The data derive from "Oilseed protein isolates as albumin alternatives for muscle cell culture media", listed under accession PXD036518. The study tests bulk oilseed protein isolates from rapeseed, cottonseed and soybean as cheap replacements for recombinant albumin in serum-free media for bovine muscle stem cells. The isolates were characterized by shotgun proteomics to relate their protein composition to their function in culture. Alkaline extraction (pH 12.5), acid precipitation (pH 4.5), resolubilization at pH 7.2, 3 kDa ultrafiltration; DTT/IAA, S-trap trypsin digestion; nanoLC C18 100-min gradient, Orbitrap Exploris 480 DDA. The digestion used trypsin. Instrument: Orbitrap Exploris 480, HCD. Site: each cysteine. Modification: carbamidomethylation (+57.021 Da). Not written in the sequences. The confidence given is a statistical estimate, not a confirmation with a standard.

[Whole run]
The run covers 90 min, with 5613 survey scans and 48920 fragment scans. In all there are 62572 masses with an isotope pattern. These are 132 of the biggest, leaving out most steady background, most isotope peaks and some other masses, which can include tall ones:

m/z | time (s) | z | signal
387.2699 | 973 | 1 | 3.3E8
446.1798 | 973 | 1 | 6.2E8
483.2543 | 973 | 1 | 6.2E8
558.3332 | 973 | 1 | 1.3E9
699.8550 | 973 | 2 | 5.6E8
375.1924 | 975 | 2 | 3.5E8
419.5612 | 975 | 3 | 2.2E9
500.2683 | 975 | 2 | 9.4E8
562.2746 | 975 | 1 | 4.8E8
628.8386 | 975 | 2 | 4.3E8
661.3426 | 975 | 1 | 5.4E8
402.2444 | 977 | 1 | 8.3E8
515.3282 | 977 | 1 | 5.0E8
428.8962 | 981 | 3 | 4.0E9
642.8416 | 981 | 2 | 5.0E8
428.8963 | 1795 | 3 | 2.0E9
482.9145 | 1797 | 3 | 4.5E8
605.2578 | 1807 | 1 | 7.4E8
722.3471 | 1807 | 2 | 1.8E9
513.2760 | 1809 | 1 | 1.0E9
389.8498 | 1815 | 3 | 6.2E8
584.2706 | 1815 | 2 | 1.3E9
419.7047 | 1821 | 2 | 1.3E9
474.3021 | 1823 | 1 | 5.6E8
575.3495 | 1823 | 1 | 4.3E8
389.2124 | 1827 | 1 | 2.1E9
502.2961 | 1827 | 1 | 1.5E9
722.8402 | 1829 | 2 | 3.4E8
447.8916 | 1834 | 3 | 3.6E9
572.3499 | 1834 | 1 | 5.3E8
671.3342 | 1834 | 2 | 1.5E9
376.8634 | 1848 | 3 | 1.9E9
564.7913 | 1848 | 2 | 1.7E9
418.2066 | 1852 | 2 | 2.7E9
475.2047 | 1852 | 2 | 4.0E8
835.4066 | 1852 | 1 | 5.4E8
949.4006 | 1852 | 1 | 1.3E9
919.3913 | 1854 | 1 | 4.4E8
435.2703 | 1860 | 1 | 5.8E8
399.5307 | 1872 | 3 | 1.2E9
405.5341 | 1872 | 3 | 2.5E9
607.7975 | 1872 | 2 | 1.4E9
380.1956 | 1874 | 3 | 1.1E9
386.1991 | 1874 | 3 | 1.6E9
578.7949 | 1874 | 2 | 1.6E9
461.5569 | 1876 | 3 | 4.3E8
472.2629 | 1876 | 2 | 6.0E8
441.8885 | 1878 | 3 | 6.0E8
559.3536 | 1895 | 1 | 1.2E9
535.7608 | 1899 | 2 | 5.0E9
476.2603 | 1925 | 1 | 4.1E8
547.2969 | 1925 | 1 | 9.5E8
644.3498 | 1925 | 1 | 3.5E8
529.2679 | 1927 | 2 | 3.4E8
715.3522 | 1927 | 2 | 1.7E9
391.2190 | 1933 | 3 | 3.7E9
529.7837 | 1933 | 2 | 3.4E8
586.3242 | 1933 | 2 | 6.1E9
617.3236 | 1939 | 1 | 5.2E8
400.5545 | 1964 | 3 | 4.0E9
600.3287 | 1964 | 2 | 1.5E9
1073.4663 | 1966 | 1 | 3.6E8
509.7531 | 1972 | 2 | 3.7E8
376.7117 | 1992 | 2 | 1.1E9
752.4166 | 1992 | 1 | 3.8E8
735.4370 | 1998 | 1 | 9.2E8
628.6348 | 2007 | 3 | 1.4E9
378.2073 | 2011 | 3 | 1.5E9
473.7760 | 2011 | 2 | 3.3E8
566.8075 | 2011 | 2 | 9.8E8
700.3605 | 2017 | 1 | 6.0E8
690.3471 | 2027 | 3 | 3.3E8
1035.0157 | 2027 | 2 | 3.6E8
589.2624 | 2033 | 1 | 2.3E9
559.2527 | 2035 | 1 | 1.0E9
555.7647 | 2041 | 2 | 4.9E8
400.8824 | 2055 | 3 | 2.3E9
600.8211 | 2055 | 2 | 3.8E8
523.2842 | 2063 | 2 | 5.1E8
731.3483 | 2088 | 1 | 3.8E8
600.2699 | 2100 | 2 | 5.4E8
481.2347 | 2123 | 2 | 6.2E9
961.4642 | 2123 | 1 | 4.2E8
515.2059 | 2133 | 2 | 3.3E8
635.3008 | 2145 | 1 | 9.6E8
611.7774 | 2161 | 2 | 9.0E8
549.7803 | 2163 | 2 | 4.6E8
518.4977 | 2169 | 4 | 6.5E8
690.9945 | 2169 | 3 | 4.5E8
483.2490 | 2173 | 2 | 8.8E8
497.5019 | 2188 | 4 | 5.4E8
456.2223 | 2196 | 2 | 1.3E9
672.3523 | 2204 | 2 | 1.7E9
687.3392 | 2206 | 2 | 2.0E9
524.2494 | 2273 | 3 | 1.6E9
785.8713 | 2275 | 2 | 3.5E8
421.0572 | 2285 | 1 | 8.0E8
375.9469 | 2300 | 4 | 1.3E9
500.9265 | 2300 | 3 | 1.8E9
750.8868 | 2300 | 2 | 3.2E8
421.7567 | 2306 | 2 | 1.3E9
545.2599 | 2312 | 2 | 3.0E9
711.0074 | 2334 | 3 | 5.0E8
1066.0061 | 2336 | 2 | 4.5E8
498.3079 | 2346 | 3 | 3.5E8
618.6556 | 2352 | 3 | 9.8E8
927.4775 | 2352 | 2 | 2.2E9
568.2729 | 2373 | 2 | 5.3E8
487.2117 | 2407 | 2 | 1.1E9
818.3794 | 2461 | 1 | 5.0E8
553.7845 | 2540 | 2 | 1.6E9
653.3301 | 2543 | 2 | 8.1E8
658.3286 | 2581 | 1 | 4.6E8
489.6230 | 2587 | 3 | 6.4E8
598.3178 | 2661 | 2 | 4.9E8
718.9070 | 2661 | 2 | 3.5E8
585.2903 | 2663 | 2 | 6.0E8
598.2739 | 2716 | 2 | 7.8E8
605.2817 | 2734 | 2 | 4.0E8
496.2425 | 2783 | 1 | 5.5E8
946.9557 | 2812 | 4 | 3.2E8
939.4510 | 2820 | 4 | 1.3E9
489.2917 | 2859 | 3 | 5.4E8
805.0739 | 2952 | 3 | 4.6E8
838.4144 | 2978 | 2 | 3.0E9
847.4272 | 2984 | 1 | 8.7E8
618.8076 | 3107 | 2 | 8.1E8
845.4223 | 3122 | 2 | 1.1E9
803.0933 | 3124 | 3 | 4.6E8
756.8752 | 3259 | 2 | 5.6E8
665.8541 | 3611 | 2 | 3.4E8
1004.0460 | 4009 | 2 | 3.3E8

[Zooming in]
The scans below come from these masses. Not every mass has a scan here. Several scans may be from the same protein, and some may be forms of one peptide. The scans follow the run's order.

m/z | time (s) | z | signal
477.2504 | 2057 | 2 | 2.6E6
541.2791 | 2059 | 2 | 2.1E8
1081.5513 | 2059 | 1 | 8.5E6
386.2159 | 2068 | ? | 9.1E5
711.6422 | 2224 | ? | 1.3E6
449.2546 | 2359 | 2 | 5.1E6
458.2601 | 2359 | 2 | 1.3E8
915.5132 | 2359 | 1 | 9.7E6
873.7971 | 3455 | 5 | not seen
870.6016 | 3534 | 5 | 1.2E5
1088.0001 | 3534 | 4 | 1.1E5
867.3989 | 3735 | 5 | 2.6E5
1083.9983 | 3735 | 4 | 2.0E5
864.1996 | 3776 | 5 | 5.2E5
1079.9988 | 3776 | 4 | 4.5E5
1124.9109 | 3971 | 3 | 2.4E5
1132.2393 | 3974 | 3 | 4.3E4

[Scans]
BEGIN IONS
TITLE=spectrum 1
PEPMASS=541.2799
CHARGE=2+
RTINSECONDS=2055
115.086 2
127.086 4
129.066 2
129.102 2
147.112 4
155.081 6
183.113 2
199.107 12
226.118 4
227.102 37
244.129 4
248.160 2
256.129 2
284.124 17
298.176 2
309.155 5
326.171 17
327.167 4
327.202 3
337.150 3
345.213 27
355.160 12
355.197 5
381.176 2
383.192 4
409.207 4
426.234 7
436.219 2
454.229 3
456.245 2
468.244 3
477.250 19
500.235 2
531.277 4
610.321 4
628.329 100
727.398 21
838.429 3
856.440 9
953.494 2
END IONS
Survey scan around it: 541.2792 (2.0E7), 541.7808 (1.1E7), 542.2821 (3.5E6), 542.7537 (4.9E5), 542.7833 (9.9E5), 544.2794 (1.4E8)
Assigned peaks: internal GP-CO (127.086), b2 (129.066), y1-H2O (129.102), y1 (147.112), internal GP (155.081), internal PT (199.107), b3 (226.118), internal PE (227.102), y2 (248.160), internal GPE (284.124), internal PEV (326.171), a4 (327.167), y3-H2O (327.202), b4-H2O (337.150), y3 (345.213), b4 (355.160), y7-H2O^2 (355.197), internal PGEP (381.176), internal GPEV (383.192), a5 (426.234), b5-H2O (436.219), b5 (454.229), y4-H2O (456.245), y9-H2O^2 (468.244), y9^2 (477.250), y5 (531.277), y6-H2O (610.321), y6 (628.329), y7 (727.398), y8-H2O (838.429), y8 (856.440), y9 (953.494)
Leading candidate: AGPEVPGEPTK
Conf.: very strong
Not ruled out: none

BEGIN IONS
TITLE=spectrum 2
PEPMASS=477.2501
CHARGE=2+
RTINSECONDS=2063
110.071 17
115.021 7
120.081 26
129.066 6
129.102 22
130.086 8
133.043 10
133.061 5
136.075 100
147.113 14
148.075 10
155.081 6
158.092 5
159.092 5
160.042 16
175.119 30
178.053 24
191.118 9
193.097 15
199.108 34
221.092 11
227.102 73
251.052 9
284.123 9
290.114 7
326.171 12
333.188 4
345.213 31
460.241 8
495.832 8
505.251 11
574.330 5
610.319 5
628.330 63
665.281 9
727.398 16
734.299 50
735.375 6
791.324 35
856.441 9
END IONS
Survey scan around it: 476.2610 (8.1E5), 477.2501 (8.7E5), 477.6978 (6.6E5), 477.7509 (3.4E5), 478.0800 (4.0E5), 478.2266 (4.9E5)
Compared with scan 1, the neutral mass is about 128.06 Da lighter. The two peak together, so the shorter may have broken off the longer in the ion source. Recurring here: that scan's y1, y3, y6, y7 and y8. Moved by the same mass: that scan's b4 to 227.102 (b2 here), b5 to 326.171 (b3 here).
Assigned peaks: y1-H2O (129.102), y1-NH3 (130.086), y1 (147.113), a2 (199.108), b2 (227.102), internal PGE (284.123), b3 (326.171), y3 (345.213), y6-H2O (610.319), y6 (628.330), y7 (727.398), y8 (856.441)
Leading candidate: PEVPGEPTK
Conf.: very strong
Not ruled out: none

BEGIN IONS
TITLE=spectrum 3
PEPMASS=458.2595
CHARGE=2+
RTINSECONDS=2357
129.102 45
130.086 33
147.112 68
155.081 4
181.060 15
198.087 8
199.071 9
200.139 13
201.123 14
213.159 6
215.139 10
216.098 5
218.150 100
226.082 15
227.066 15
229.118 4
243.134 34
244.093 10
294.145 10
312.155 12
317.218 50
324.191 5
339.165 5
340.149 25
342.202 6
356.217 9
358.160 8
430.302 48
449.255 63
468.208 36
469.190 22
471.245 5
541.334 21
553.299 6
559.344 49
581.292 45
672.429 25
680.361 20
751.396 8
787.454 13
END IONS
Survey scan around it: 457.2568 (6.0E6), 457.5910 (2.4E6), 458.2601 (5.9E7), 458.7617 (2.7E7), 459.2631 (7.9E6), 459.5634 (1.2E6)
Assigned peaks: y1-H2O (129.102), y1-NH3 (130.086), y1 (147.112), y2-H2O (200.139), y2-NH3 (201.123), internal IV (213.159), internal LE-CO (215.139), a2 (216.098), y2 (218.150), b2-H2O (226.082), b2-NH3 (227.066), internal DL (229.118), internal LE (243.134), b2 (244.093), y3 (317.218), internal EIV-H2O (324.191), b3-H2O (339.165), b3-NH3 (340.149), internal EIV (342.202), internal LEI (356.217), internal DLE (358.160), y4 (430.302), prec-H2O^2 (449.255), b4-H2O (468.208), b4-NH3 (469.190), internal DLEI (471.245), y5-H2O (541.334), y5 (559.344), b5-H2O (581.292), y6 (672.429), b6-H2O (680.361), b7-H2O (751.396), y7 (787.454)
Leading candidate: QDLEIVAK
Conf.: very strong
Not ruled out: none

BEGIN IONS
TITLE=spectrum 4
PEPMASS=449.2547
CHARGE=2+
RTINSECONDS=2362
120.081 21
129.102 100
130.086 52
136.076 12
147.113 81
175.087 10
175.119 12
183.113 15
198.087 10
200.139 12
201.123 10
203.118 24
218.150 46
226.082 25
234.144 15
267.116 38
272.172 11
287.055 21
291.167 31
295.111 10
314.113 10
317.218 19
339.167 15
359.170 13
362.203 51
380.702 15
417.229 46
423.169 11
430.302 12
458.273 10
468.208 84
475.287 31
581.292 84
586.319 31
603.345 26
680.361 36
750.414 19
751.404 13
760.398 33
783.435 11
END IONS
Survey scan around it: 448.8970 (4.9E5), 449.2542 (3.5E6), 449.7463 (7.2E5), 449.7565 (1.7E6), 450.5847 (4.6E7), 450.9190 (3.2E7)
Assigned peaks: y1-H2O (129.102), y1-NH3 (130.086), y1 (147.113), y2-H2O (200.139), y2-NH3 (201.123), y2 (218.150), b2-H2O (226.082), y3 (317.218), b3-H2O (339.167), y4 (430.302), b4 (468.208), b5 (581.292), b6 (680.361), b7 (751.404)
Leading candidate: QDLE(-18.01)IVAK
Conf.: weak
Not ruled out: QD(-18.01)LEIVAK (weak)
The site of the modification is ambiguous.

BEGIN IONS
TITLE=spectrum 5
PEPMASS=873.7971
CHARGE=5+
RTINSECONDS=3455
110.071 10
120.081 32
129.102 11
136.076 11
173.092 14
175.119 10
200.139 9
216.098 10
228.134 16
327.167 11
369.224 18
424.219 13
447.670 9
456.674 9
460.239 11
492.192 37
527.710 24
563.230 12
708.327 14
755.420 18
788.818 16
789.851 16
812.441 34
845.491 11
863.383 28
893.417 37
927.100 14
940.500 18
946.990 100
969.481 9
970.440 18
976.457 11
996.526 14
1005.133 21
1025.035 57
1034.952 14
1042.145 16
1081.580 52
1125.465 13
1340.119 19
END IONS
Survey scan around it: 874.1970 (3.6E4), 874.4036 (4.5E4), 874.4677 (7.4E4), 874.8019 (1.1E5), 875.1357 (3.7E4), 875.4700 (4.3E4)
Assigned peaks: immonium H (110.071), immonium F (120.081), immonium Y (136.076), y1 (175.119), y6-CH4SO (708.327), y21^3 (893.417), y22^3 (927.100), y24^3 (1005.133), b12 (1125.465)
Leading candidate: M(+31.99)GTSMVDSAAAAVQSFTPINQIHQHLCAFHFYAYDM(+15.99)TR
Conf.: very weak
Not ruled out: MGTSM(+31.99)VDSAAAAVQSFTPINQIHQHLCAFHFYAYDM(+15.99)TR (very weak)
The site of the modification is ambiguous.

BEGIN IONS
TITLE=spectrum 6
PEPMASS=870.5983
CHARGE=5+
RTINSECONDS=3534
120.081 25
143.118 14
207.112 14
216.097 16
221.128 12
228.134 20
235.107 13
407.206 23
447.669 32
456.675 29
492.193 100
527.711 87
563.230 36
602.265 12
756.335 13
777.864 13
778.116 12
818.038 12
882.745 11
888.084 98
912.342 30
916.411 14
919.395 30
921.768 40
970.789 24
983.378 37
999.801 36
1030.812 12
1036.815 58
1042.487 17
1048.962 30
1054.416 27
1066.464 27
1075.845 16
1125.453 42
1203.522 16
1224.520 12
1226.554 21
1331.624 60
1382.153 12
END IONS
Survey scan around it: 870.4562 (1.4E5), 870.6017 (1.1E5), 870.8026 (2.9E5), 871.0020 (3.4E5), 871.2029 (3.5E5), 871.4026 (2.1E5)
Assigned peaks: immonium F (120.081), internal SF-CO (207.112), internal QS (216.097), internal VQ (228.134), internal SF (235.107), y3 (407.206), y9^2 (602.265), y6 (756.335), y19^3 (818.038), y21^3 (888.084), b9 (912.342), y14^2 (916.411), y7 (919.395), y22^3 (921.768), y23^3 (970.789), b10 (983.378), y24^3 (999.801), y25^3 (1042.487), y16^2 (1048.962), b11 (1054.416), y8 (1066.464), b12 (1125.453), y9 (1203.522), b13 (1224.520), y19^2 (1226.554), y21^2 (1331.624), y22^2 (1382.153)
Leading candidate: M(+15.99)GTSM(+15.99)VDSAAAAVQSFTPINQIHQHLCAFHFYAYDMTR
Conf.: strong
Not ruled out: none

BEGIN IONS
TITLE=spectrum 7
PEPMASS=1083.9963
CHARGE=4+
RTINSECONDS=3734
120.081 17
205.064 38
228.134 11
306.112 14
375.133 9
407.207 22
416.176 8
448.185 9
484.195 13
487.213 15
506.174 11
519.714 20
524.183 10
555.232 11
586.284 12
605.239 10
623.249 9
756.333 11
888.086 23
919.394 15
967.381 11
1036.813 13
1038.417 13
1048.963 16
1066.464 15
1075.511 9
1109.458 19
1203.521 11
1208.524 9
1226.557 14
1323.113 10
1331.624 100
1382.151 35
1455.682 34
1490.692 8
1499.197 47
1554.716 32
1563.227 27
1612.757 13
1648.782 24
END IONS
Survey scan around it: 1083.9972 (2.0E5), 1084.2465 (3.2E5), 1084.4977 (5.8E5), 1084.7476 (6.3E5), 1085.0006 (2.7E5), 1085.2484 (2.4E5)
Against scan 6, this peptide measures about 16.00 Da lighter. Recurring here: that scan's y7, y8, y9, y16^2, y19^2, y21^2, y21^3 and y22^2. Shifted by that mass: scan 6's b10 to 967.381, b11 to 1038.417, b12 to 1109.458, b13 to 1208.524.
Assigned peaks: immonium F (120.081), b2 (205.064), internal VQ (228.134), b3 (306.112), b4-H2O (375.133), y3 (407.207), b5-H2O (506.174), b5 (524.183), b6-H2O (605.239), b6 (623.249), y6 (756.333), y21^3 (888.086), y7 (919.394), b10 (967.381), b11 (1038.417), y16^2 (1048.963), y8 (1066.464), y26^3 (1075.511), b12 (1109.458), y9 (1203.521), b13 (1208.524), y19^2 (1226.557), y21-NH3^2 (1323.113), y21^2 (1331.624), y22^2 (1382.151), y23^2 (1455.682), y24-NH3^2 (1490.692), y24^2 (1499.197), y25-NH3^2 (1554.716), y25^2 (1563.227), y26^2 (1612.757)
Leading candidate: M(+15.99)GTSMVDSAAAAVQSFTPINQIHQHLCAFHFYAYDMTR
Conf.: very strong
Not ruled out: none

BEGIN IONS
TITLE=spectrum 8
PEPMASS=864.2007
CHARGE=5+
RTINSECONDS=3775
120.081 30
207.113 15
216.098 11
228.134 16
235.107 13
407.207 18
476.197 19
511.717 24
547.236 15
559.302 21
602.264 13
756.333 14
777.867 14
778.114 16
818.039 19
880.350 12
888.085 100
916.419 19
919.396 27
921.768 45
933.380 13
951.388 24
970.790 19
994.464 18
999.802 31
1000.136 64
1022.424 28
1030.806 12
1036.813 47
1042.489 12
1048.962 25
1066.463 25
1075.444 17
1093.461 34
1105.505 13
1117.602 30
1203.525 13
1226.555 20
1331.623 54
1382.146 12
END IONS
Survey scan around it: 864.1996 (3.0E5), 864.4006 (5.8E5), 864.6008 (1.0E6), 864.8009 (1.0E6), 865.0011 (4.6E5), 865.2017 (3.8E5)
Compared with scan 7, the neutral mass is about 15.99 Da lighter. Shared peaks include that scan's y7, y8, y9, y16^2, y19^2, y21^2, y21^3 and y22^2. Shifted by that mass: scan 7's b10 to 951.388, b11 to 1022.424, b12 to 1093.461.
Assigned peaks: immonium F (120.081), internal SF-CO (207.113), internal QS (216.098), internal VQ (228.134), internal SF (235.107), y3 (407.207), y9^2 (602.264), y6 (756.333), y19^3 (818.039), b9 (880.350), y21^3 (888.085), y7 (919.396), y22^3 (921.768), b10-H2O (933.380), b10 (951.388), y23^3 (970.790), y24^3 (999.802), y24^3 isotope (1000.136), b11 (1022.424), y25^3 (1042.489), y16^2 (1048.962), y8 (1066.463), b12-H2O (1075.444), b12 (1093.461), y17^2 (1105.505), y9 (1203.525), y19^2 (1226.555), y21^2 (1331.623), y22^2 (1382.146)
Leading candidate: MGTSMVDSAAAAVQSFTPINQIHQHLCAFHFYAYDMTR
Conf.: strong
Not ruled out: none

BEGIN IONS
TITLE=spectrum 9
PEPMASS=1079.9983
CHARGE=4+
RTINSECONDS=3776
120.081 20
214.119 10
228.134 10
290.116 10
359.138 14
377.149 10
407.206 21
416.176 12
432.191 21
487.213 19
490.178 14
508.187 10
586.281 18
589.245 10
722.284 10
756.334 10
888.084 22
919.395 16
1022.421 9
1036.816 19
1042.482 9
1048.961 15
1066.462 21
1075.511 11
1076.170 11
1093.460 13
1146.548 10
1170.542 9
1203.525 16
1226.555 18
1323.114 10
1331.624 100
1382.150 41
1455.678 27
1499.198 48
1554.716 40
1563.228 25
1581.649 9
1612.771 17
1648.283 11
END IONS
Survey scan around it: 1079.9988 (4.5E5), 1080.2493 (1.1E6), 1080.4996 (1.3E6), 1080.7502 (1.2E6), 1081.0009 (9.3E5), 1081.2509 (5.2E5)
Same neutral mass as scan 8, in a different charge state and at about the same time. Shared peaks include that scan's y8, y9, y16^2, y19^2, y21^2, y21^3, y22^2 and y25^3.
Assigned peaks: immonium F (120.081), internal AAA (214.119), internal VQ (228.134), b3 (290.116), b4-H2O (359.138), b4 (377.149), y3 (407.206), b5-H2O (490.178), b5 (508.187), b6-H2O (589.245), b7 (722.284), y6 (756.334), y21^3 (888.084), y7 (919.395), b11 (1022.421), y25^3 (1042.482), y16^2 (1048.961), y8 (1066.462), y26^3 (1075.511), b12 (1093.460), y29^3 (1146.548), y9 (1203.525), y19^2 (1226.555), y21-NH3^2 (1323.114), y21^2 (1331.624), y22^2 (1382.150), y23^2 (1455.678), y24^2 (1499.198), y25^2 (1563.228), y12 (1581.649), y26^2 (1612.771), y27^2 (1648.283)
Leading candidate: MGTSMVDSAAAAVQSFTPINQIHQHLCAFHFYAYDMTR
Conf.: very strong
Not ruled out: none

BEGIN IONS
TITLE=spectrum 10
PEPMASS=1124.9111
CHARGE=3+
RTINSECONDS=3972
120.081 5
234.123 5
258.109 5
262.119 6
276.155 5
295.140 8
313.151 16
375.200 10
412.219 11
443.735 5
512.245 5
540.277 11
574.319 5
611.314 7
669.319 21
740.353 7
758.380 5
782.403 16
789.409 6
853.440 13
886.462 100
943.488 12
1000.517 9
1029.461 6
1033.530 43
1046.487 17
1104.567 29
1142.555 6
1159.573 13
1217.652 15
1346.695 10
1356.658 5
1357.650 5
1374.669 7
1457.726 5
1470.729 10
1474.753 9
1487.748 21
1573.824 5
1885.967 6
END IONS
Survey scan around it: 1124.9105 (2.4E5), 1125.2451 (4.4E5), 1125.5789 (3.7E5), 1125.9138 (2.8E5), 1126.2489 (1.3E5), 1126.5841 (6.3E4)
Assigned peaks: immonium F (120.081), a2 (234.123), internal QE (258.109), b2 (262.119), y2 (276.155), internal PSQ-H2O (295.140), internal PSQ (313.151), b3 (375.200), internal PSQV (412.219), y9^2 (443.735), internal PGSAQA (512.245), internal PSQVQ (540.277), y5 (574.319), internal PSQVQE (669.319), y8 (789.409), y9 (886.462), y18^2 (943.488), b10-NH3 (1029.461), y10 (1033.530), b10 (1046.487), y11 (1104.567), b11-NH3 (1142.555), b11 (1159.573), y12 (1217.652), y13 (1346.695), b13-H2O (1356.658), b13-H2O isotope (1357.650), b13 (1374.669), y14-NH3 (1457.726), b14-NH3 (1470.729), y14 (1474.753), b14 (1487.748), y15 (1573.824), y18 (1885.967)
Leading candidate: NFLAGSQDNVISQIPSQVQELAFPGSAQAVEK
Conf.: very strong
Not ruled out: none

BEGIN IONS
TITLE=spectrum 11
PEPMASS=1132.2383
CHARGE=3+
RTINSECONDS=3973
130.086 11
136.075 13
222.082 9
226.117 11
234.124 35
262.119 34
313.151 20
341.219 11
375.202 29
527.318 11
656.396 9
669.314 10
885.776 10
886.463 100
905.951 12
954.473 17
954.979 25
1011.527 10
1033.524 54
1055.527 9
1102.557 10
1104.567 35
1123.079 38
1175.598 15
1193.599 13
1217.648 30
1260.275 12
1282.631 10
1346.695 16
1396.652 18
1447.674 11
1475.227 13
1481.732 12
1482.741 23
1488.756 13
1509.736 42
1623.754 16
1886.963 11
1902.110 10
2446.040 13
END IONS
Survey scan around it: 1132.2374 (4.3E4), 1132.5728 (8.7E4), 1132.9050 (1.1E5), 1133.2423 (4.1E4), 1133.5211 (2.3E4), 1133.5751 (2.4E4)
Assigned peaks: y1-NH3 (130.086), a2 (234.124), b2 (262.119), internal PSQ (313.151), b3 (375.202), y9 (886.463), y10 (1033.524), y11 (1104.567), y12 (1217.648), y13 (1346.695), b13 (1396.652), y28^2 (1475.227), a14 (1481.732), b14 (1509.736)
Leading candidate: NFLAGSQDNVISQIPSQVQELAFPGSAQAVEK with a sodium ion in place of a proton (+21.982 Da); the site is not settled
Conf.: weak
Not ruled out: none

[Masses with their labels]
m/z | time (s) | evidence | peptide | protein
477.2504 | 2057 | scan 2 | PEVPGEPTK | BnaC05g03600D protein (A0A078FAS4)
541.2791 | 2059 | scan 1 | AGPEVPGEPTK | BnaC05g03600D protein (A0A078FAS4)
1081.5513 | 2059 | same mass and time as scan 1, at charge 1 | AGPEVPGEPTK | BnaC05g03600D protein (A0A078FAS4)
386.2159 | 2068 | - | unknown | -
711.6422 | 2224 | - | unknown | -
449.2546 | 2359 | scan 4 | QDLE(-18.01)IVAK (site uncertain) | a variant or close relative of BnaC05g03600D protein (A0A078FAS4)
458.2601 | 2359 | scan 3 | QDLEIVAK | a variant or close relative of BnaC05g03600D protein (A0A078FAS4)
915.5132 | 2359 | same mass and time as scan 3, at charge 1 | QDLEIVAK | a variant or close relative of BnaC05g03600D protein (A0A078FAS4)
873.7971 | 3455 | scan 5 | M(+31.99)GTSMVDSAAAAVQSFTPINQIHQHLCAFHFYAYDM(+15.99)TR (only a guess) | BnaC05g03600D protein (A0A078FAS4), if the peptide is right
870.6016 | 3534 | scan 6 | M(+15.99)GTSM(+15.99)VDSAAAAVQSFTPINQIHQHLCAFHFYAYDMTR | BnaC05g03600D protein (A0A078FAS4)
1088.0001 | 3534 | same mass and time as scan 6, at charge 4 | M(+15.99)GTSM(+15.99)VDSAAAAVQSFTPINQIHQHLCAFHFYAYDMTR | BnaC05g03600D protein (A0A078FAS4)
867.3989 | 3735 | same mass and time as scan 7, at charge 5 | M(+15.99)GTSMVDSAAAAVQSFTPINQIHQHLCAFHFYAYDMTR | BnaC05g03600D protein (A0A078FAS4)
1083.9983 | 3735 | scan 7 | M(+15.99)GTSMVDSAAAAVQSFTPINQIHQHLCAFHFYAYDMTR | BnaC05g03600D protein (A0A078FAS4)
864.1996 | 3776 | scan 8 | MGTSMVDSAAAAVQSFTPINQIHQHLCAFHFYAYDMTR | BnaC05g03600D protein (A0A078FAS4)
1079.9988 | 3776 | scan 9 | MGTSMVDSAAAAVQSFTPINQIHQHLCAFHFYAYDMTR | BnaC05g03600D protein (A0A078FAS4)
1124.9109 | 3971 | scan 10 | NFLAGSQDNVISQIPSQVQELAFPGSAQAVEK | CG-3
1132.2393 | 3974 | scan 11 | NFLAGSQDNVISQIPSQVQELAFPGSAQAVEK plus a sodium ion in place of a proton (+21.982 Da), site not determined (only a guess) | CG-3, if the peptide is right

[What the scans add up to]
- Scans 1, 2, 3, 4, 6, 7, 8 and 9: 4 peptides of BnaC05g03600D protein (BnaC05g03600D, A0A078FAS4) or of its close relatives. Scan 5 may belong here too.